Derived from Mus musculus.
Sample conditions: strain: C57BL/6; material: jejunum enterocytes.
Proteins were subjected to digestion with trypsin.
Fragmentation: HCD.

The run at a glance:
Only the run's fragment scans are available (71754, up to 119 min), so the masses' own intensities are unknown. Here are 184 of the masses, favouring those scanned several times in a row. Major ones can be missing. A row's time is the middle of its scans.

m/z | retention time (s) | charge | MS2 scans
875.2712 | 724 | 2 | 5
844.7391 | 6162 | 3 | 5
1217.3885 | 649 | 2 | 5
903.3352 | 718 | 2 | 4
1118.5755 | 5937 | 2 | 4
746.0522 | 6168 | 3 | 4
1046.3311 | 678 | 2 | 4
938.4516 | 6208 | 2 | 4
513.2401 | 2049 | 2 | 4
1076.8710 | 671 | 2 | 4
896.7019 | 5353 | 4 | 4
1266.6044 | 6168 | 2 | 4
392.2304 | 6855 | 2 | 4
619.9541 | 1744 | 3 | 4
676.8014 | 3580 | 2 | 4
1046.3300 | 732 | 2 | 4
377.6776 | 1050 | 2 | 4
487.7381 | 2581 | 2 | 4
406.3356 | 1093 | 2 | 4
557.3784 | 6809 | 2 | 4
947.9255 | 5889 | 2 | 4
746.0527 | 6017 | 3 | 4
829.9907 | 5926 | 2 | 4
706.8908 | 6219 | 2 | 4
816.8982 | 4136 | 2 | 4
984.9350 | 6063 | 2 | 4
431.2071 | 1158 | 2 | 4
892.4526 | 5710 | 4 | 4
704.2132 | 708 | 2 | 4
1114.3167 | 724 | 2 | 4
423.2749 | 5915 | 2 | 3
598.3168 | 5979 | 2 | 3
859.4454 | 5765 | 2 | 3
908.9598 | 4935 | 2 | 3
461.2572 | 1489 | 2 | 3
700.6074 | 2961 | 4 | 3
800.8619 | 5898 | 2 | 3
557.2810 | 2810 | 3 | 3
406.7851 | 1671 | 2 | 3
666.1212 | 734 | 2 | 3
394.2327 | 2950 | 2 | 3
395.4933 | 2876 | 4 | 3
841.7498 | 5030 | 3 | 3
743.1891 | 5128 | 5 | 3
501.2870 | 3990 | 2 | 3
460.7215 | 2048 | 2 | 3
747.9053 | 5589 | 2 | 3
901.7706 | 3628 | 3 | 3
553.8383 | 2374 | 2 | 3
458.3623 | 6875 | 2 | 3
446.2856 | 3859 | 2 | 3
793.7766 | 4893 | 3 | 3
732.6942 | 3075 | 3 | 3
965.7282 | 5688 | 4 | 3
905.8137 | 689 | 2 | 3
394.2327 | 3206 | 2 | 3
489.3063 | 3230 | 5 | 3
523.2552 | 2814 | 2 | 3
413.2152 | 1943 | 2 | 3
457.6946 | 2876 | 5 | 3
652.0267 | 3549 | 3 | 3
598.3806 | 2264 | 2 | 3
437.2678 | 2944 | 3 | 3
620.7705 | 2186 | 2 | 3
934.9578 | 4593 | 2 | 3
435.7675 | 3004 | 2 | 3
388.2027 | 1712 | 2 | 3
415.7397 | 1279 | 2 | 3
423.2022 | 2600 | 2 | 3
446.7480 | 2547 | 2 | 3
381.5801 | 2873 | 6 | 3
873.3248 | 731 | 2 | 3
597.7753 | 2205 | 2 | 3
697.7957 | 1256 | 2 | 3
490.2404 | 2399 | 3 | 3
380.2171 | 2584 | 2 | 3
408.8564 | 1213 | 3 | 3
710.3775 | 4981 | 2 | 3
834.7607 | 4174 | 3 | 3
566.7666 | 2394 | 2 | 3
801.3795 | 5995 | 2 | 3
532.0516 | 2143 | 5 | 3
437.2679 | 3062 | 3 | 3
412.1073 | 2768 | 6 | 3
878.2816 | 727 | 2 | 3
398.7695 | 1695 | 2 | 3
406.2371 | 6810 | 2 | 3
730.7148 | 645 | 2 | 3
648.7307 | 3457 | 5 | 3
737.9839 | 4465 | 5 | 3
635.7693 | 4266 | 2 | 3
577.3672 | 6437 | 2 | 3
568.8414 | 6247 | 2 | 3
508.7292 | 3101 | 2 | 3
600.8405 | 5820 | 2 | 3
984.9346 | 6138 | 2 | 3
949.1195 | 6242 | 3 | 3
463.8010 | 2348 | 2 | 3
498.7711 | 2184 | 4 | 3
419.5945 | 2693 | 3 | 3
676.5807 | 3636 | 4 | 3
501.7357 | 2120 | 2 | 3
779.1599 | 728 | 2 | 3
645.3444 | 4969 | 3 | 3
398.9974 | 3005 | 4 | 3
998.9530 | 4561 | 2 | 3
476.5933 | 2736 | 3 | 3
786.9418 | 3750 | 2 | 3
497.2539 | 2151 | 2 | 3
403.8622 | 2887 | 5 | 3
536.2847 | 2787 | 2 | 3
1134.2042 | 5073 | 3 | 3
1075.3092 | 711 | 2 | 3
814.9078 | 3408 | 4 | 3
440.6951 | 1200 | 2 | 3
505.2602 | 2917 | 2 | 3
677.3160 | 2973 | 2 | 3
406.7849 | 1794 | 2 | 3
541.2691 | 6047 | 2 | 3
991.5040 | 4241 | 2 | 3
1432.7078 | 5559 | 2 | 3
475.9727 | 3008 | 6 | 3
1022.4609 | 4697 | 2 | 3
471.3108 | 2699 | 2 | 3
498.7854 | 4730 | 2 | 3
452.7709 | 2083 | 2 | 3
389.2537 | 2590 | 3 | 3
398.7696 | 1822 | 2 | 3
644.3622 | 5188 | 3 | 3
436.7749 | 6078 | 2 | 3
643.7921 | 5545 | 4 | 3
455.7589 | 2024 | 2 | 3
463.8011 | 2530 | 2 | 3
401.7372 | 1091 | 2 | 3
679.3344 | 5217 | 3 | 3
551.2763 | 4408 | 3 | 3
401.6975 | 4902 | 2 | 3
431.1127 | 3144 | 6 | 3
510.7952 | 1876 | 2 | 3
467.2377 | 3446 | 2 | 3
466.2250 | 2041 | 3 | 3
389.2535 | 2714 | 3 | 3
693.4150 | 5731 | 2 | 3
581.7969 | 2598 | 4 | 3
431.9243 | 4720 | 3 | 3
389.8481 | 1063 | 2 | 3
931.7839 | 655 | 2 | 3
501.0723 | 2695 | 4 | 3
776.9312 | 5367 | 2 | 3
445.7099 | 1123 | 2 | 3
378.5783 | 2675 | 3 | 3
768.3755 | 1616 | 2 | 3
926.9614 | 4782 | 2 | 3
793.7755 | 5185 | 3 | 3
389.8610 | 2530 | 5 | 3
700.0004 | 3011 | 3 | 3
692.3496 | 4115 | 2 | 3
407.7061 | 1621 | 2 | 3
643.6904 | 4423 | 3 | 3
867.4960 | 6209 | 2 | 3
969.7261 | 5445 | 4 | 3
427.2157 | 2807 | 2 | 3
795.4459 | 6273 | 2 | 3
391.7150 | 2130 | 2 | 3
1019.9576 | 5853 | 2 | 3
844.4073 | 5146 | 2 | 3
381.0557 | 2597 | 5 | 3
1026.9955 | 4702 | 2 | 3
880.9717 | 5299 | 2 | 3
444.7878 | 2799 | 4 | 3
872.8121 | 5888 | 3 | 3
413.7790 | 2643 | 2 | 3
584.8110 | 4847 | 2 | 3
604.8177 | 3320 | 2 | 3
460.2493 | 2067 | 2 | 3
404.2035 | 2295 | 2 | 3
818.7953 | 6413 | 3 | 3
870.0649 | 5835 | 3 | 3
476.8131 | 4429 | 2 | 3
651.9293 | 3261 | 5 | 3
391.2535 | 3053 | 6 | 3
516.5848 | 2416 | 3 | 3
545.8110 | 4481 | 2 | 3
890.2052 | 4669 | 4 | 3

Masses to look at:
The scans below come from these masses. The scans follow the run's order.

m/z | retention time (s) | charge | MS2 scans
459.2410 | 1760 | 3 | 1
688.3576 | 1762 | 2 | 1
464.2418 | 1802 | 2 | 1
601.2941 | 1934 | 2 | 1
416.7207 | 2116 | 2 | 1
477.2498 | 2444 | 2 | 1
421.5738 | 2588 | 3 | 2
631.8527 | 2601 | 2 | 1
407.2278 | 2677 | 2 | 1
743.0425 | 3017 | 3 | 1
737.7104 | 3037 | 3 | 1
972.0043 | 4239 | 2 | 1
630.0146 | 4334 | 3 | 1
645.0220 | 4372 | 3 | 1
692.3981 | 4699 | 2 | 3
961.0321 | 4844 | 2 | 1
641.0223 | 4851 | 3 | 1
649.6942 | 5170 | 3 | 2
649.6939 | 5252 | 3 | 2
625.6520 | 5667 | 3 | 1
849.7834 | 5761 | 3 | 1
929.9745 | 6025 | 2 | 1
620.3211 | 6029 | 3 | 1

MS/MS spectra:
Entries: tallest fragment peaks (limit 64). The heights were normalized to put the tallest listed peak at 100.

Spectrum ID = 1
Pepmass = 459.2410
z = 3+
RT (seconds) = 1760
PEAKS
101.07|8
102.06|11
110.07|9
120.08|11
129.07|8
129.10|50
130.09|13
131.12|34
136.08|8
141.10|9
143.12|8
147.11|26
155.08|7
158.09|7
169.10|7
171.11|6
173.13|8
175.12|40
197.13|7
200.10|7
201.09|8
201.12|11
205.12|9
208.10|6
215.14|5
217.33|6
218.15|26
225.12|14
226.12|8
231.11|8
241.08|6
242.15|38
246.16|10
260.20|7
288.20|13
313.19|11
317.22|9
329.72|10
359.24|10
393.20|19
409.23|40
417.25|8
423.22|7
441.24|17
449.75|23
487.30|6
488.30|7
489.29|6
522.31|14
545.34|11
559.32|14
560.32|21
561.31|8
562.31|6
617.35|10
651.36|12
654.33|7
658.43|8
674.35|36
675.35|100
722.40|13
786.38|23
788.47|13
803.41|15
Proposed peptide: APGAAGTQAELPHR
Posterior probability: 99%
Identified fragments:
101.07,Q immonium
102.06,E immonium
110.07,H immonium
141.10,a(2)
158.09,y(1)-NH3
169.10,b(2)
175.12,y(1)
205.12,y(3)(2+)
226.12,b(3)
409.23,y(3)
522.31,y(4)
651.36,y(5)
654.33,b(8)
722.40,y(6)

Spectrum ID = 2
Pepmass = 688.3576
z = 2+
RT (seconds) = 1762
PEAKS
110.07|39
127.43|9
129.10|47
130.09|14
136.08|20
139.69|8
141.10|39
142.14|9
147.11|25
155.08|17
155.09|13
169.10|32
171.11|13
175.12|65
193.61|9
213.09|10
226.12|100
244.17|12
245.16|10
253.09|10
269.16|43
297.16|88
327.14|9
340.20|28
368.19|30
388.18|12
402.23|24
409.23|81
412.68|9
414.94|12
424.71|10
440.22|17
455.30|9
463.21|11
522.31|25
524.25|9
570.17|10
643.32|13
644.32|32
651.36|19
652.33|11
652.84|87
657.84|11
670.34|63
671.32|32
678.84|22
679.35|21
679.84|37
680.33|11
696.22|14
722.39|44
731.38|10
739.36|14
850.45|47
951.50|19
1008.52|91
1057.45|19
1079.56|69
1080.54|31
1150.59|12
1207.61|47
Same neutral mass as scan 1, in a different charge state and at about the same time. The peaks in common include that scan's b(2), b(3), y(1), y(3), y(4), y(5) and y(6).
Proposed peptide: APGAAGTQAELPHR
Posterior probability: 99%
Identified fragments:
110.07,H immonium
141.10,a(2)
155.08,internal-PG
169.10,b(2)
175.12,y(1)
226.12,b(3)
269.16,a(4)
297.16,b(4)
340.20,a(5)
368.19,b(5)
409.23,y(3)
522.31,y(4)
644.32,y(13)-NH3(2+)
651.36,y(5)
652.84,y(13)(2+)
679.35,precursor-H2O(2+)
679.84,precursor-NH3(2+)
722.39,y(6)
850.45,y(7)
951.50,y(8)
1008.52,y(9)
1079.56,y(10)
1150.59,y(11)
1207.61,y(12)

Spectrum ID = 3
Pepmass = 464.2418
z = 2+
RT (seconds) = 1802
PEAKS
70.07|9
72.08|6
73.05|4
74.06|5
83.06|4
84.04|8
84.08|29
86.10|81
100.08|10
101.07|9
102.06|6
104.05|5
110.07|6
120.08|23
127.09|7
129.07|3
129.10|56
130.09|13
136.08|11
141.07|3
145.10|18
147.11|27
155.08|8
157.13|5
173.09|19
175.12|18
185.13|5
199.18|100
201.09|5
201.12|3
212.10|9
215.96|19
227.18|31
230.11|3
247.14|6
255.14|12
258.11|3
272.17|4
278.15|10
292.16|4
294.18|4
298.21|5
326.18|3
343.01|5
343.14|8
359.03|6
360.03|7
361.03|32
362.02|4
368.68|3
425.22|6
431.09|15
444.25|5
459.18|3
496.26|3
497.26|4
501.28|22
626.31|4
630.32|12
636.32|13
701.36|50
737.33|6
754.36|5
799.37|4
Proposed peptide: KYPNMFK
Posterior probability: 90%
Identified fragments:
70.07,P immonium
84.08,K-NH3 immonium
104.05,M immonium
120.08,F immonium
129.10,y(1)-H2O
130.09,y(1)-NH3
136.08,Y immonium
147.11,y(1)
292.16,b(2)
294.18,y(2)
425.22,y(3)
636.32,y(5)
799.37,y(6)

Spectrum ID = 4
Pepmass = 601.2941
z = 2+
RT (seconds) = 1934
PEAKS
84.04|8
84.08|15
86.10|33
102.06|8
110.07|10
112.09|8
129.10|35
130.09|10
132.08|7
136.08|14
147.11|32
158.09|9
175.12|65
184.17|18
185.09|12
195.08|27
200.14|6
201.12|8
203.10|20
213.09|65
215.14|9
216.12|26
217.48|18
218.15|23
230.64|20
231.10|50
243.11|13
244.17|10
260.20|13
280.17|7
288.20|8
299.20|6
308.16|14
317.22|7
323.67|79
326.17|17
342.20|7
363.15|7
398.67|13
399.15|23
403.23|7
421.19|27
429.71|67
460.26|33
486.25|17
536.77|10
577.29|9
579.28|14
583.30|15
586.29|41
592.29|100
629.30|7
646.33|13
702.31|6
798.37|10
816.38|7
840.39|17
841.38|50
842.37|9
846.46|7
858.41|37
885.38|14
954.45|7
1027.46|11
Proposed peptide: [Acetyl]-STLPDADRER
Posterior probability: 90%
Identified fragments:
84.04,E-H2O immonium
86.10,L/I immonium
102.06,a(1)
112.09,R-NH3 immonium
158.09,y(1)-NH3
175.12,y(1)
203.10,a(2)
213.09,b(2)-H2O
215.14,internal-TL
231.10,b(2)
323.67,y(5)(2+)
326.17,b(3)-H2O
399.15,internal-PDAD
421.19,y(7)-NH3(2+)
429.71,y(7)(2+)
460.26,y(3)
486.25,y(8)(2+)
536.77,y(9)(2+)
592.29,precursor-H2O(2+)
629.30,y(5)-NH3
646.33,y(5)
840.39,y(7)-H2O
841.38,y(7)-NH3
858.41,y(7)
1027.46,b(9)

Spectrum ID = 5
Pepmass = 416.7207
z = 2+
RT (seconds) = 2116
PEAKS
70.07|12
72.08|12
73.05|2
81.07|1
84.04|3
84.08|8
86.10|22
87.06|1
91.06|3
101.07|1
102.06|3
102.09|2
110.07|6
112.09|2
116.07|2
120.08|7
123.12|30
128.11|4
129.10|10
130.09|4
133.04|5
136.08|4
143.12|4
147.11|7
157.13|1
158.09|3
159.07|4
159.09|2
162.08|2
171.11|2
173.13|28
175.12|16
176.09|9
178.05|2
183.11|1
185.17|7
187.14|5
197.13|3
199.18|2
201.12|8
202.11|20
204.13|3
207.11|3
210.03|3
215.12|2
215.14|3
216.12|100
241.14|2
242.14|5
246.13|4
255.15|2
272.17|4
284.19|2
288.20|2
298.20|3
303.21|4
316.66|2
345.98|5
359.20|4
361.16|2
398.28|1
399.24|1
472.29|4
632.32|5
Proposed peptide: SLC[Carbamidomethyl]ISPR
Posterior probability: 99%
Identified fragments:
70.07,P immonium
86.10,L/I immonium
112.09,R-NH3 immonium
133.04,C(cam) immonium
158.09,y(1)-NH3
173.13,a(2)
175.12,y(1)
183.11,b(2)-H2O
201.12,b(2)
255.15,y(2)-NH3
272.17,y(2)
316.66,y(5)(2+)
359.20,y(3)
361.16,b(3)
472.29,y(4)
632.32,y(5)

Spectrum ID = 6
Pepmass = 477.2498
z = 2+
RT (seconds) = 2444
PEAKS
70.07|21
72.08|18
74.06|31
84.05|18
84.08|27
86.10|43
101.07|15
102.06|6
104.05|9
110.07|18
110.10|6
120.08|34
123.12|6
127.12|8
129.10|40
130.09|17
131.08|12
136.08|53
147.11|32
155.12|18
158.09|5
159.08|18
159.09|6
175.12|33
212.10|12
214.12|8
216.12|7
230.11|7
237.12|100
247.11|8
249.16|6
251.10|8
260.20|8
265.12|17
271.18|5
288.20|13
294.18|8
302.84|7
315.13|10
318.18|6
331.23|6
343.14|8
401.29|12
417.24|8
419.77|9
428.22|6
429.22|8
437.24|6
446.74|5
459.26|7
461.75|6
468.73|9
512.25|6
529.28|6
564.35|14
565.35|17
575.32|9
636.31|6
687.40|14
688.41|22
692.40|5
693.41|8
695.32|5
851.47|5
Proposed peptide: [Delta:H(2)C(2)]-KYPNMFK
Posterior probability: 50%
Identified fragments:
70.07,P immonium
84.08,K-NH3 immonium
104.05,M immonium
120.08,F immonium
127.12,a(1)
129.10,y(1)-H2O
130.09,y(1)-NH3
136.08,Y immonium
147.11,y(1)
155.12,b(1)
294.18,y(2)
318.18,b(2)
343.14,internal-PNM
468.73,precursor-NH3(2+)
512.25,b(4)-NH3
529.28,b(4)
636.31,y(5)

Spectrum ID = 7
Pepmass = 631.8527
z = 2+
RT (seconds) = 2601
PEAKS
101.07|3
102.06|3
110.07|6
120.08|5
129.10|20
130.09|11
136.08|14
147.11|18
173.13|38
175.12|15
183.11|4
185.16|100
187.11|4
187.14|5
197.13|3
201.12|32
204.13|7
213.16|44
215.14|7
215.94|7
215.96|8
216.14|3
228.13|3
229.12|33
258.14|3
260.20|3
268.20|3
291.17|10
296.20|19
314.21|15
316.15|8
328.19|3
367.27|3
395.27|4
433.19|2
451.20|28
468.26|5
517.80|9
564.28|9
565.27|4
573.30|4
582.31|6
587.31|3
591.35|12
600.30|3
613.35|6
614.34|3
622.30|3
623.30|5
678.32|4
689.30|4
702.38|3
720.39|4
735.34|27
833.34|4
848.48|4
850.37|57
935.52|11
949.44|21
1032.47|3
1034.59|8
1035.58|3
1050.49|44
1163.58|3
Proposed peptide: VEVSKEPFSIK
Posterior probability: 99%
Identified fragments:
102.06,E immonium
120.08,F immonium
129.10,y(1)-H2O
130.09,y(1)-NH3
147.11,y(1)
201.12,a(2)
229.12,b(2)
260.20,y(2)
316.15,internal-EVS
328.19,b(3)
468.26,y(8)(2+)
517.80,y(9)(2+)
591.35,y(5)
702.38,y(6)-H2O
720.39,y(6)
848.48,y(7)
935.52,y(8)
1034.59,y(9)

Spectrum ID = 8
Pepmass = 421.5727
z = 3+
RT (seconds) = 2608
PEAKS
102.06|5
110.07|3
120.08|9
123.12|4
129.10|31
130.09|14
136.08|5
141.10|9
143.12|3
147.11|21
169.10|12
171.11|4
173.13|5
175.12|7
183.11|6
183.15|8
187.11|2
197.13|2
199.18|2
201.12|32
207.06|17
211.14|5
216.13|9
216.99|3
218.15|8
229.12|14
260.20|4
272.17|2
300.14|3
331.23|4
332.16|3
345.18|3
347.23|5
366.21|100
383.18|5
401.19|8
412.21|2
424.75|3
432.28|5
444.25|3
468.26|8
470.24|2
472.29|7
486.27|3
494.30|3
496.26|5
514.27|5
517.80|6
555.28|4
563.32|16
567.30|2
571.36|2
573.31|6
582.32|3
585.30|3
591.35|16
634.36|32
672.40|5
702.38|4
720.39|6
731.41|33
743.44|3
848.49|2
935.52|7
The same neutral mass as scan 7, in a different charge state and at about the same time. Recurring here: that scan's y(1), y(2), y(5), y(6), y(7), y(8), y(8)(2+) and y(9)(2+).
Proposed peptide: VEVSKEPFSIK
Posterior probability: 99%
Identified fragments:
102.06,E immonium
120.08,F immonium
129.10,y(1)-H2O
130.09,y(1)-NH3
147.11,y(1)
201.12,a(2)
229.12,b(2)
260.20,y(2)
332.16,internal-PFS
345.18,internal-SKE
347.23,y(3)
424.75,y(7)(2+)
468.26,y(8)(2+)
494.30,y(4)
517.80,y(9)(2+)
573.31,y(10)-H2O(2+)
582.32,y(10)(2+)
591.35,y(5)
702.38,y(6)-H2O
720.39,y(6)
848.49,y(7)
935.52,y(8)

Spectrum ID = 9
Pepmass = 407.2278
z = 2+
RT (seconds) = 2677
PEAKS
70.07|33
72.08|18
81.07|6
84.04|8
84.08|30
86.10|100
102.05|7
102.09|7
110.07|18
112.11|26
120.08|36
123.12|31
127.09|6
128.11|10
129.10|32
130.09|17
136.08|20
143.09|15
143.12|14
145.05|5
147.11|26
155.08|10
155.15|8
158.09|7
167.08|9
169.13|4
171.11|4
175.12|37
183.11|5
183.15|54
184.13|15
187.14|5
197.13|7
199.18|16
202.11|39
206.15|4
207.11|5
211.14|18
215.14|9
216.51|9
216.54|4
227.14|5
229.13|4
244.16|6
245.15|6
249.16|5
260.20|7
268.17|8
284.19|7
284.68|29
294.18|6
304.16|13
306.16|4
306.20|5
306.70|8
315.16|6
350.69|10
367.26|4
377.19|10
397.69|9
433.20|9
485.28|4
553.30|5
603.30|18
Proposed peptide: LGPEIER
Posterior probability: 65%
Identified fragments:
70.07,P immonium
84.04,E-H2O immonium
86.10,L/I immonium
102.05,E immonium
143.12,a(2)
158.09,y(1)-NH3
171.11,b(2)
175.12,y(1)
268.17,b(3)
304.16,y(2)
350.69,y(6)(2+)

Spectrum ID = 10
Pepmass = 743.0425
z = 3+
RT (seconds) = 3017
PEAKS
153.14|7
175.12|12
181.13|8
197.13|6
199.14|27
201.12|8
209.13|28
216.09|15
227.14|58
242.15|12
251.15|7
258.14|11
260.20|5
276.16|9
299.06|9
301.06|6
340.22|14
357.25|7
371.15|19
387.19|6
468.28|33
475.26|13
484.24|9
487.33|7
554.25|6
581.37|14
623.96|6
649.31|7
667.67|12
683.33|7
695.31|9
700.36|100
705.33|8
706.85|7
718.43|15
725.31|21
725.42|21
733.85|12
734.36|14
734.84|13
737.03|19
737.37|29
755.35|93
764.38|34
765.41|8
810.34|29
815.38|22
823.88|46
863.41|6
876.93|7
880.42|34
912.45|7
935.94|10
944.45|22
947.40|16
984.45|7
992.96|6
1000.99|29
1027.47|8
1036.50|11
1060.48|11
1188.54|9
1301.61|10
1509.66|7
Proposed peptide: [Acetyl]-LALQLHPDRNPDDPQAQEK
Posterior probability: 85%
Identified fragments:
199.14,a(2)
209.13,b(2)-H2O
227.14,b(2)
242.15,internal-LQ
251.15,internal-LH
258.14,y(2)-H2O
276.16,y(2)
340.22,b(3)
387.19,y(3)-NH3
468.28,b(4)
475.26,y(4)
581.37,b(5)
649.31,y(11)(2+)
667.67,y(17)(3+)
683.33,y(6)-NH3
695.31,internal-PDRNPD
700.36,y(6)
718.43,b(6)
737.03,precursor-H2O(3+)
737.37,precursor-NH3(3+)
755.35,y(13)(2+)
764.38,b(13)(2+)
815.38,y(7)
823.88,y(14)(2+)
876.93,b(15)(2+)
880.42,y(15)(2+)
912.45,b(16)(2+)
935.94,y(16)-NH3(2+)
944.45,y(16)(2+)
1000.99,y(17)(2+)
1027.47,y(9)
1036.50,y(18)(2+)

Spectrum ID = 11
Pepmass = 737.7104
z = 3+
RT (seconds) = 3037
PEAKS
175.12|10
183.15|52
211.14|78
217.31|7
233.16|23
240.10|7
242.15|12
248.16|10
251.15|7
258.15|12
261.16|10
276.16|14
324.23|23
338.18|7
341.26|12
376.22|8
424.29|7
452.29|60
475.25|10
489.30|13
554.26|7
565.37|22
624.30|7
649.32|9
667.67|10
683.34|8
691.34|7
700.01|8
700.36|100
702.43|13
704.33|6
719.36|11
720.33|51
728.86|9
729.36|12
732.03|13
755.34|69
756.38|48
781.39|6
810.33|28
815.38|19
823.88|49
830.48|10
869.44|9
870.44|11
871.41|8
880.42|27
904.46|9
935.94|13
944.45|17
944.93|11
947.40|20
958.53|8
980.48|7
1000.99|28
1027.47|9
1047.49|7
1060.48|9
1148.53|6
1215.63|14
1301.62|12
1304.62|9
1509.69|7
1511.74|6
Against scan 10, the neutral mass is about 16.00 Da lighter. The peaks in common include that scan's y(7), y(9), y(11)(2+), y(13)(2+), y(14)(2+), y(15)(2+), y(16)(2+) and y(17)(2+). Shifted by that mass: that scan's b(2) to 211.14, b(3) to 324.23, b(4) to 452.29, b(5) to 565.37, b(6) to 702.43.
Proposed peptide: [Delta:H(2)C(2)]-LALQLHPDRNPDDPQAQEK
Posterior probability: 85%
Identified fragments:
183.15,a(2)
211.14,b(2)
242.15,internal-LQ
251.15,internal-LH
258.15,y(2)-H2O
276.16,y(2)
324.23,b(3)
424.29,a(4)
452.29,b(4)
475.25,y(4)
554.26,internal-PQAQE
565.37,b(5)
649.32,y(11)(2+)
683.34,y(6)-NH3
691.34,y(18)(3+)
700.36,y(6)
702.43,b(6)
732.03,precursor-NH3(3+)
755.34,y(13)(2+)
756.38,b(13)(2+)
815.38,y(7)
823.88,y(14)(2+)
871.41,y(15)-H2O(2+)
880.42,y(15)(2+)
904.46,b(16)(2+)
935.94,y(16)-NH3(2+)
944.45,y(16)(2+)
1000.99,y(17)(2+)
1027.47,y(9)
1509.69,y(13)
1511.74,b(13)

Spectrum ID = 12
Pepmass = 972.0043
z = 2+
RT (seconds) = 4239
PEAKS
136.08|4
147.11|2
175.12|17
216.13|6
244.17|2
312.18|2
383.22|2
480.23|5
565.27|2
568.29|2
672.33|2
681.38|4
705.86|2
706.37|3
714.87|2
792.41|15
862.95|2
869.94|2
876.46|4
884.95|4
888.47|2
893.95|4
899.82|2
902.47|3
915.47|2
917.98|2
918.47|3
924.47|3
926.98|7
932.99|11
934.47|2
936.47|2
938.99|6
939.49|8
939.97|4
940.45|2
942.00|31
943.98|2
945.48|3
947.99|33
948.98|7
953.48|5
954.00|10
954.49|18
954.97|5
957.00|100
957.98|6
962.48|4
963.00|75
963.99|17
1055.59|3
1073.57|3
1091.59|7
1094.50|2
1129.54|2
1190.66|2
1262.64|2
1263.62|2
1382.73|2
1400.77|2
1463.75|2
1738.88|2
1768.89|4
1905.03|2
Proposed peptide: ISSVQSIVPALEIANAHR and a calcium ion in place of two protons (+37.947 Da), position not fixed by the fragments
Posterior probability: 40%
Identified fragments:
175.12,y(1)
312.18,y(2)
383.22,y(3)
480.23,y(4)-NH3
565.27,y(10)(2+)
568.29,y(5)
681.38,y(6)
705.86,y(13)-H2O(2+)
706.37,y(13)-H2O(2+) iso1
714.87,y(13)(2+)
862.95,y(16)-H2O(2+)
884.95,b(17)(2+)
915.47,y(17)(2+)
963.00,precursor-H2O(2+)
1129.54,y(10)
1262.64,b(12)
1768.89,b(17)

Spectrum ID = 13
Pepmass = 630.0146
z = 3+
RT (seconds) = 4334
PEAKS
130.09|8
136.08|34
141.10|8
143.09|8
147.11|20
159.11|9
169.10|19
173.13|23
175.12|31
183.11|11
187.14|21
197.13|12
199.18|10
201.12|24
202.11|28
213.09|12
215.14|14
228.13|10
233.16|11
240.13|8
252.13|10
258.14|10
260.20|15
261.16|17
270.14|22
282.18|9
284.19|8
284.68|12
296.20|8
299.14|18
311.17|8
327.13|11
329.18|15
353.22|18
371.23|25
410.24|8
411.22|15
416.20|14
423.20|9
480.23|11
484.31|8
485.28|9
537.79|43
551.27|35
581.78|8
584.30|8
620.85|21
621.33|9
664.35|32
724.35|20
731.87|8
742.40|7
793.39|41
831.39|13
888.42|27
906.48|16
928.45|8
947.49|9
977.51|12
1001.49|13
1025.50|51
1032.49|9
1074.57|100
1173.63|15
Proposed peptide: ISSVQSIVPALEIAN[Ammonia-loss]AHR
Posterior probability: 70%
Identified fragments:
173.13,a(2)
175.12,y(1)
183.11,b(2)-H2O
201.12,b(2)
270.14,b(3)-H2O
282.18,internal-PAL
311.17,internal-QSI-H2O
329.18,internal-QSI
411.22,internal-PALE
480.23,y(4)
537.79,y(10)(2+)
551.27,y(5)
584.30,b(6)-H2O
664.35,y(6)
742.40,y(14)-H2O(2+)
793.39,y(7)
906.48,y(8)
977.51,y(9)
1074.57,y(10)
1173.63,y(11)

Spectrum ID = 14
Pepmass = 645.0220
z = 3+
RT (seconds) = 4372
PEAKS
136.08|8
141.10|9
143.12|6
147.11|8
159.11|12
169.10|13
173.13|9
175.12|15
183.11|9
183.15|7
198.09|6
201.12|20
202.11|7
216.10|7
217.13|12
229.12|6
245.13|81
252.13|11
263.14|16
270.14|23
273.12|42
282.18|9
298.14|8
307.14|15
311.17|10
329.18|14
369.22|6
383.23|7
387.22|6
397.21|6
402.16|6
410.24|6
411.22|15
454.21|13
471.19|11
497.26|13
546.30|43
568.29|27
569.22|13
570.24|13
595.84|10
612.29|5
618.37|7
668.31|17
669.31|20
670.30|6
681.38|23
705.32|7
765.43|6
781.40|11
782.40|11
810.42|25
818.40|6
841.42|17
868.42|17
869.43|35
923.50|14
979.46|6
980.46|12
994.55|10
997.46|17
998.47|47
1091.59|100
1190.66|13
Proposed peptide: ISSVQS[Formyl]IVPALEIANAHR
Posterior probability: 70%
Other possibilities: ISS[Formyl]VQSIVPALEIANAHR - 15%
Identified fragments (top candidate):
173.13,a(2)
175.12,y(1)
183.11,b(2)-H2O
201.12,b(2)
270.14,b(3)-H2O
282.18,internal-PAL
369.22,b(4)-H2O
387.22,b(4)
411.22,internal-PALE
497.26,y(4)
546.30,y(10)(2+)
568.29,y(5)
595.84,y(11)(2+)
612.29,b(6)-H2O
681.38,y(6)
810.42,y(7)
923.50,y(8)
994.55,y(9)
1091.59,y(10)
1190.66,y(11)

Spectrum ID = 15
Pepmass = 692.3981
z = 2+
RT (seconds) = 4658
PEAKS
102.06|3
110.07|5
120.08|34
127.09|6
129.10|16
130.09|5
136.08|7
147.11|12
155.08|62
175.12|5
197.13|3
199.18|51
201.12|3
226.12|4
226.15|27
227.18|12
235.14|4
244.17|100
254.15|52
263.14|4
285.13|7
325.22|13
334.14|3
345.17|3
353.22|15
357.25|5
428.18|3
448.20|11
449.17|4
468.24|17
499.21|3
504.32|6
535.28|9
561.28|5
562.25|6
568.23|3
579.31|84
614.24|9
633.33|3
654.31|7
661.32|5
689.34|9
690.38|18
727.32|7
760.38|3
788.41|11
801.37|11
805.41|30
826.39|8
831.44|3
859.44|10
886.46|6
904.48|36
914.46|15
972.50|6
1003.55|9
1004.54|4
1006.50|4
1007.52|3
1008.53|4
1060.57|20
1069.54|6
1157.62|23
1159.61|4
Proposed peptide: IIPGVVDGEFLPK
Posterior probability: 99%
Identified fragments:
102.06,E immonium
120.08,F immonium
127.09,internal-PG-CO
129.10,y(1)-H2O
130.09,y(1)-NH3
147.11,y(1)
155.08,internal-PG
199.18,a(2)
226.15,y(2)-H2O
227.18,b(2)
244.17,y(2)
254.15,internal-PGV
334.14,internal-GEF
353.22,internal-PGVV
357.25,y(3)
449.17,internal-DGEF
468.24,internal-PGVVD
504.32,y(4)
579.31,y(11)(2+)
690.38,y(6)
805.41,y(7)
886.46,y(8)-H2O
904.48,y(8)
1060.57,y(10)
1157.62,y(11)
Apparently also in the isolation window: FHYLQVAFPGASDADLVPK [z=3] - b(2) 285.13, b(3) 448.20, b(4) 561.28, b(5) 689.34, b(6) 788.41, b(7) 859.44, y(10) 972.50

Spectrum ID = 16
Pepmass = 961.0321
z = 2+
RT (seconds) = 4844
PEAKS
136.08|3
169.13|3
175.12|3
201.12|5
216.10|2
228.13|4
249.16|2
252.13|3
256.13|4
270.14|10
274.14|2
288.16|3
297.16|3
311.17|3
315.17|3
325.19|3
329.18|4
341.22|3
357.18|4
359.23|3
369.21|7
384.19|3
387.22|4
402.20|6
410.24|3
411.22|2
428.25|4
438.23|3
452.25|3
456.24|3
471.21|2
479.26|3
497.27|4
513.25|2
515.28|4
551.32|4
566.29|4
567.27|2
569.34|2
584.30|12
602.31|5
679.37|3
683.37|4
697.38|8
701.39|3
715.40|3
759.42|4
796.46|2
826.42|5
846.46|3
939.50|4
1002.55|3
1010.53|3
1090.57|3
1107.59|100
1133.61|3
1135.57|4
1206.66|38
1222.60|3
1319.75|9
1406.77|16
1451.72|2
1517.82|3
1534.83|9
Proposed peptide: ISSVQSIVPALEIANAH[Oxidation]R
Posterior probability: 70%
Identified fragments:
175.12,y(1)
201.12,b(2)
216.10,internal-QS
228.13,internal-VQ
256.13,internal-SSV-H2O
270.14,b(3)-H2O
274.14,internal-SSV
288.16,b(3)
297.16,internal-SVQ-H2O
311.17,internal-QSI-H2O
315.17,internal-SVQ
329.18,internal-QSI
359.23,a(4)
369.21,b(4)-H2O
387.22,b(4)
402.20,internal-SSVQ
411.22,internal-PALE
428.25,internal-VQSI
497.27,b(5)-H2O
513.25,y(4)
515.28,b(5)
602.31,b(6)
697.38,y(6)
715.40,b(7)
796.46,b(8)-H2O
826.42,y(7)
939.50,y(8)
1010.53,y(9)
1090.57,y(10)-NH3
1107.59,y(10)
1206.66,y(11)
1319.75,y(12)
1406.77,y(13)
1534.83,y(14)

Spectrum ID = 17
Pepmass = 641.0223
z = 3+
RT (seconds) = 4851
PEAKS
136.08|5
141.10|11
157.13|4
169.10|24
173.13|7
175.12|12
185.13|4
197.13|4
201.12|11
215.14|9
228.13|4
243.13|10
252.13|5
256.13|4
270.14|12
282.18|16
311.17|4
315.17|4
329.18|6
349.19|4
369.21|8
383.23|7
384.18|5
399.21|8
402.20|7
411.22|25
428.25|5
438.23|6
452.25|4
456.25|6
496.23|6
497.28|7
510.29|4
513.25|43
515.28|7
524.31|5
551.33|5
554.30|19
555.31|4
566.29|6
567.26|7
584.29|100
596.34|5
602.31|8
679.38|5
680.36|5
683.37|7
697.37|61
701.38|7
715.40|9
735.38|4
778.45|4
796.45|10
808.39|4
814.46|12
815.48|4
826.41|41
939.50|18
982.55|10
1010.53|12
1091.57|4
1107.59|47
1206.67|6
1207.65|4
Proposed peptide: ISSVQSIVPALEIANAH[Oxidation]R
Posterior probability: 75%
Identified fragments:
141.10,internal-PA-CO
157.13,internal-AL-CO
169.10,internal-PA
173.13,a(2)
175.12,y(1)
185.13,internal-AL
197.13,internal-VP
201.12,b(2)
215.14,internal-LE-CO
228.13,internal-VQ
243.13,internal-LE
270.14,b(3)-H2O
282.18,internal-PAL
311.17,internal-QSI-H2O
315.17,internal-SVQ
329.18,internal-QSI
369.21,b(4)-H2O
399.21,y(3)
402.20,internal-SSVQ
411.22,internal-PALE
428.25,internal-VQSI
496.23,y(4)-NH3
497.28,b(5)-H2O
513.25,y(4)
515.28,b(5)
524.31,internal-PALEI
554.30,y(10)(2+)
567.26,y(5)-NH3
584.29,y(5)
602.31,b(6)
697.37,y(6)
715.40,b(7)
796.45,b(8)-H2O
814.46,b(8)
826.41,y(7)
939.50,y(8)
982.55,b(10)
1010.53,y(9)
1107.59,y(10)
1206.67,y(11)
1207.65,b(12)-NH3

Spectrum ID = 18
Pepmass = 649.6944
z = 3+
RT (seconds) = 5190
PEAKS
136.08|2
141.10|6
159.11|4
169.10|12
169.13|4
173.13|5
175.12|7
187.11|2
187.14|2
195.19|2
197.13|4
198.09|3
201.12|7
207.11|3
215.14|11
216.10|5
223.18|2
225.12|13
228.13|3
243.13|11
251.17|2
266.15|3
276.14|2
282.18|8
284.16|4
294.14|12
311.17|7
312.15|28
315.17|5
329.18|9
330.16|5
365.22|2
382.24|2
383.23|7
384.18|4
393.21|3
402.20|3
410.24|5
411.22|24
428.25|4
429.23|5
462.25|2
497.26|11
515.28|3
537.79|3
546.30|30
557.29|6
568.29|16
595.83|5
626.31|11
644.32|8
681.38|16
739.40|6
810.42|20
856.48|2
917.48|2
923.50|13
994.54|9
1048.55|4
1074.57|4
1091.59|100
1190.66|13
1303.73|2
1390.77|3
Proposed peptide: [Acetyl]-ISSVQSIVPALEIANAHR
Posterior probability: 85%
Identified fragments:
141.10,internal-PA-CO
159.11,internal-SV-CO
169.10,internal-PA
169.13,internal-VP-CO
173.13,internal-SI-CO
175.12,y(1)
187.11,internal-SV
197.13,internal-VP
198.09,internal-QS-H2O
201.12,internal-SI
215.14,a(2)
216.10,internal-QS
225.12,b(2)-H2O
228.13,internal-VQ
243.13,b(2)
276.14,y(5)-NH3(2+)
282.18,internal-PAL
311.17,internal-QSI-H2O
312.15,b(3)-H2O
315.17,internal-SVQ
329.18,internal-QSI
330.16,b(3)
402.20,internal-SSVQ
411.22,b(4)-H2O
428.25,internal-VQSI
429.23,b(4)
462.25,y(8)(2+)
497.26,y(4)
537.79,y(10)-NH3(2+)
546.30,y(10)(2+)
557.29,b(5)
568.29,y(5)
595.83,y(11)(2+)
626.31,b(6)-H2O
644.32,b(6)
681.38,y(6)
739.40,b(7)-H2O
810.42,y(7)
856.48,b(8)
923.50,y(8)
994.54,y(9)
1074.57,y(10)-NH3
1091.59,y(10)
1190.66,y(11)
1390.77,y(13)

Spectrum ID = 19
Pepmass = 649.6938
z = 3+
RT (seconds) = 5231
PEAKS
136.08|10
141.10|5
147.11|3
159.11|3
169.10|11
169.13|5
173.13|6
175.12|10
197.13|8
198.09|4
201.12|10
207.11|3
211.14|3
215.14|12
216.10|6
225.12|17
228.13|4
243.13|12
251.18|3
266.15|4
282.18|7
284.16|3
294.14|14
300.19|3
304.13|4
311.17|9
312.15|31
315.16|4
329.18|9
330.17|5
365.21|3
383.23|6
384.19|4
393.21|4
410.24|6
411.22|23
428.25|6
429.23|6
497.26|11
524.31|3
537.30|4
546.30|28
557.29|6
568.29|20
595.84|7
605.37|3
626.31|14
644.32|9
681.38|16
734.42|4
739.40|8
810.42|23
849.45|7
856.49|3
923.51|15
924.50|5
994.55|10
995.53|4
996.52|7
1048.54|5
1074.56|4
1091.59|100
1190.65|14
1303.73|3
Same precursor as scan 18. Shared peaks include that scan's y(6), y(7), y(8), y(9), y(10), y(10)(2+), y(11) and y(11)(2+).
Proposed peptide: [Acetyl]-ISSVQSIVPALEIANAHR
Posterior probability: 90%
Identified fragments:
141.10,internal-PA-CO
169.10,internal-PA
169.13,internal-VP-CO
173.13,internal-SI-CO
175.12,y(1)
197.13,internal-VP
198.09,internal-QS-H2O
201.12,internal-SI
215.14,a(2)
216.10,internal-QS
225.12,b(2)-H2O
228.13,internal-VQ
243.13,b(2)
282.18,internal-PAL
300.19,internal-SIV
311.17,internal-QSI-H2O
312.15,b(3)-H2O
315.16,internal-SVQ
329.18,internal-QSI
330.17,b(3)
411.22,b(4)-H2O
428.25,internal-VQSI
429.23,b(4)
497.26,y(4)
524.31,internal-PALEI
537.30,y(10)-H2O(2+)
546.30,y(10)(2+)
557.29,b(5)
568.29,y(5)
595.84,y(11)(2+)
626.31,b(6)-H2O
644.32,b(6)
681.38,y(6)
739.40,b(7)-H2O
810.42,y(7)
856.49,b(8)
923.51,y(8)
994.55,y(9)
1074.56,y(10)-NH3
1091.59,y(10)
1190.65,y(11)
1303.73,y(12)

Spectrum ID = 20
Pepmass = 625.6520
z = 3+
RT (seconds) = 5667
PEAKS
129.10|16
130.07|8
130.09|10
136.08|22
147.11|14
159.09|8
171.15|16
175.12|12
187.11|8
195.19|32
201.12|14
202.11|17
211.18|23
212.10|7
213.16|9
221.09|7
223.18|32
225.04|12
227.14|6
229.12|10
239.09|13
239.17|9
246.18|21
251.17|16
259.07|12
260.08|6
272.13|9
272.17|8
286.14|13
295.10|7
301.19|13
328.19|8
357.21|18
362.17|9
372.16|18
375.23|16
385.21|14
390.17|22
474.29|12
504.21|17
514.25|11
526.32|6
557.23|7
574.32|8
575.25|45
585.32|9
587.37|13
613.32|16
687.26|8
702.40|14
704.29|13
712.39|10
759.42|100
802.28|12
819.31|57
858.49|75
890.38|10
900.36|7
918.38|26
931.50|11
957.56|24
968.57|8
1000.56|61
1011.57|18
Proposed peptide: [Acetyl]-M[Oxidation]SINAEDVVVGDLVEVK
Posterior probability: 90%
Identified fragments:
129.10,y(1)-H2O
130.09,y(1)-NH3
147.11,y(1)
201.12,internal-SI
213.16,internal-LV
229.12,internal-DL
246.18,y(2)
259.07,b(2)-H2O
272.13,internal-VGD
286.14,internal-GDL
328.19,internal-DLV
357.21,y(3)-H2O
362.17,a(3)
372.16,b(3)-H2O
375.23,y(3)
385.21,internal-VGDL
390.17,b(3)
474.29,y(4)
504.21,b(4)
557.23,b(5)-H2O
575.25,b(5)
587.37,y(5)
687.26,b(6)-NH3
702.40,y(6)
704.29,b(6)
759.42,y(7)
802.28,b(7)-NH3
819.31,b(7)
858.49,y(8)
900.36,b(8)-H2O
918.38,b(8)
957.56,y(9)

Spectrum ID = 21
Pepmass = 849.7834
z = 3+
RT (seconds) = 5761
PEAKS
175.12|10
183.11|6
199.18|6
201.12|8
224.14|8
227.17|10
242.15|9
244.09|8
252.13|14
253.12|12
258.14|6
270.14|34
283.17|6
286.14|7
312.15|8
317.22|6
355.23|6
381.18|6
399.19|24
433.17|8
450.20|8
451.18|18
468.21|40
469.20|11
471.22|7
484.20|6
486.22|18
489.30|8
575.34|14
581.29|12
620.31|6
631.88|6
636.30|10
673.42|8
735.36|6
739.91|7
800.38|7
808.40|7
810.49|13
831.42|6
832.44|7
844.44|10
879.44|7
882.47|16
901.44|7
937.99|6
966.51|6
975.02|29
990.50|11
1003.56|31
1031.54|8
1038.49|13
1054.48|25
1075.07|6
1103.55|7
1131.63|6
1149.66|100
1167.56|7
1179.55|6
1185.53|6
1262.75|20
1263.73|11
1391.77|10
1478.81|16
Proposed peptide: [Acetyl]-INESIGQGDLSELPELHALTAGLK
Posterior probability: 80%
Identified fragments:
183.11,internal-SI-H2O
201.12,internal-SI
242.15,a(2)
244.09,internal-NE
252.13,b(2)-H2O
253.12,b(2)-NH3
258.14,internal-SIG
270.14,b(2)
286.14,internal-GDL
317.22,y(3)
381.18,b(3)-H2O
399.19,b(3)
468.21,b(4)-H2O
486.22,b(4)
489.30,y(5)
575.34,y(11)(2+)
581.29,b(5)-H2O
631.88,y(12)(2+)
673.42,y(7)
739.91,y(14)(2+)
810.49,y(8)
882.47,y(17)(2+)
937.99,y(18)-NH3(2+)
966.51,y(19)-NH3(2+)
975.02,y(19)(2+)
1031.54,y(20)(2+)
1075.07,y(21)(2+)
1149.66,y(11)
1262.75,y(12)
1391.77,y(13)
1478.81,y(14)

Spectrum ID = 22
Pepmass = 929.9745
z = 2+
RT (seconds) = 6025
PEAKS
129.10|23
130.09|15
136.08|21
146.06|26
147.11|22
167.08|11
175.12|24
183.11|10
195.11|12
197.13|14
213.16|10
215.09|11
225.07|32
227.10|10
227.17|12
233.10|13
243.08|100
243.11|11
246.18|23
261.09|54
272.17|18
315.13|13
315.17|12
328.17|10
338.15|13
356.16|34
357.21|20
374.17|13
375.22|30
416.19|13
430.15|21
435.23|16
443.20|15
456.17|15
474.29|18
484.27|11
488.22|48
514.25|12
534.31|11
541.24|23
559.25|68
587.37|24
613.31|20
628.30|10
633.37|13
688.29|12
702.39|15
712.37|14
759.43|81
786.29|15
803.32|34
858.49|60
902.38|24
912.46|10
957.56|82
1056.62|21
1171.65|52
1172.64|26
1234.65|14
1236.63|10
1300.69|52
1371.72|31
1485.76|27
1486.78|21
Compared with scan 20, the neutral mass is about 16.00 Da lighter. The peaks in common include scan 20's y(2), y(3), y(4), y(5), y(6), y(7), y(8) and y(9). Shifted by that mass: that scan's b(3) to 374.17, b(4) to 488.22, b(5) to 559.25, b(6) to 688.29, b(7) to 803.32.
Proposed peptide: [Acetyl]-MSINAEDVVVGDLVEVK
Posterior probability: 70%
Identified fragments:
129.10,y(1)-H2O
130.09,y(1)-NH3
146.06,a(1)
147.11,y(1)
213.16,internal-LV
233.10,a(2)
243.08,b(2)-H2O
246.18,y(2)
261.09,b(2)
315.13,internal-NAE
315.17,internal-SIN
356.16,b(3)-H2O
357.21,y(3)-H2O
374.17,b(3)
375.22,y(3)
430.15,internal-NAED
474.29,y(4)
488.22,b(4)
541.24,b(5)-H2O
559.25,b(5)
587.37,y(5)
688.29,b(6)
702.39,y(6)
759.43,y(7)
786.29,b(7)-NH3
803.32,b(7)
858.49,y(8)
902.38,b(8)
957.56,y(9)
1056.62,y(10)
1171.65,y(11)
1300.69,y(12)
1371.72,y(13)
1485.76,y(14)

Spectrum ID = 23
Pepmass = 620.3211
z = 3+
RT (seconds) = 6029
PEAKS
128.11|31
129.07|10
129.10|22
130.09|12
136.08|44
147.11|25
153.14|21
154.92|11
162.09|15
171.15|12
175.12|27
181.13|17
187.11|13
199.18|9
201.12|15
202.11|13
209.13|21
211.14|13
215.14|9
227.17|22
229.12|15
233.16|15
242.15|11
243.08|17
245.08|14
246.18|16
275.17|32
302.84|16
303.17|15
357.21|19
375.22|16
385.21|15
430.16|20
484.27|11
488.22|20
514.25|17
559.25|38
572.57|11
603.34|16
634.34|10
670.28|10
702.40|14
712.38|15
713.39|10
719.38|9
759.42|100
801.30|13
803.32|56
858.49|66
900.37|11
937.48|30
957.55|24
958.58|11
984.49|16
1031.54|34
Relative to scan 20, this peptide measures about 15.99 Da lighter. The peaks in common include that scan's y(1), y(2), y(3), y(6), y(7), y(8) and y(9). Shifted by that mass: that scan's b(4) to 488.22, b(5) to 559.25, b(7) to 803.32.
Proposed peptide: [Delta:H(2)C(2)]-M[Oxidation]SINAEDVVVGDLVEVK
Posterior probability: 90%
Identified fragments:
129.10,y(1)-H2O
130.09,y(1)-NH3
147.11,y(1)
243.08,b(2)-H2O
246.18,y(2)
357.21,y(3)-H2O
375.22,y(3)
385.21,internal-VGDL
430.16,internal-NAED
488.22,b(4)
559.25,b(5)
670.28,b(6)-H2O
702.40,y(6)
759.42,y(7)
803.32,b(7)
858.49,y(8)
957.55,y(9)

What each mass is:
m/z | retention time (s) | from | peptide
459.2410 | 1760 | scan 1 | APGAAGTQAELPHR
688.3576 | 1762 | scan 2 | APGAAGTQAELPHR
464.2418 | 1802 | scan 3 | KYPNMFK
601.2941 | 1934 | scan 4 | [Acetyl]-STLPDADRER
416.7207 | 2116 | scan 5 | SLC[Carbamidomethyl]ISPR
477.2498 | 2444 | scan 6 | [Delta:H(2)C(2)]-KYPNMFK (only a guess)
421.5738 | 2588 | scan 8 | VEVSKEPFSIK
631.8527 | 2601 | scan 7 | VEVSKEPFSIK
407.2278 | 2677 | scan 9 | LGPEIER (uncertain)
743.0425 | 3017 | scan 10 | [Acetyl]-LALQLHPDRNPDDPQAQEK
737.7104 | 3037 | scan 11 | [Delta:H(2)C(2)]-LALQLHPDRNPDDPQAQEK
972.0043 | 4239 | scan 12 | ISSVQSIVPALEIANAHR + a calcium ion in place of two protons (+37.947 Da) (site open) (only a guess)
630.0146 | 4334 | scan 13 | ISSVQSIVPALEIAN[Ammonia-loss]AHR (uncertain)
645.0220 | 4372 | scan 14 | ISSVQS[Formyl]IVPALEIANAHR (site uncertain)
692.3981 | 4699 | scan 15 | IIPGVVDGEFLPK
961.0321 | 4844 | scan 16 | ISSVQSIVPALEIANAH[Oxidation]R (uncertain)
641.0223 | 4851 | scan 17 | ISSVQSIVPALEIANAH[Oxidation]R (uncertain)
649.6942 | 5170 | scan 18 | [Acetyl]-ISSVQSIVPALEIANAHR
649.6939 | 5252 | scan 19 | [Acetyl]-ISSVQSIVPALEIANAHR
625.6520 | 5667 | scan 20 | [Acetyl]-M[Oxidation]SINAEDVVVGDLVEVK
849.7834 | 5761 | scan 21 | [Acetyl]-INESIGQGDLSELPELHALTAGLK (uncertain)
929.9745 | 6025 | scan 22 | [Acetyl]-MSINAEDVVVGDLVEVK (uncertain)
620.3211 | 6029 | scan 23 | [Delta:H(2)C(2)]-M[Oxidation]SINAEDVVVGDLVEVK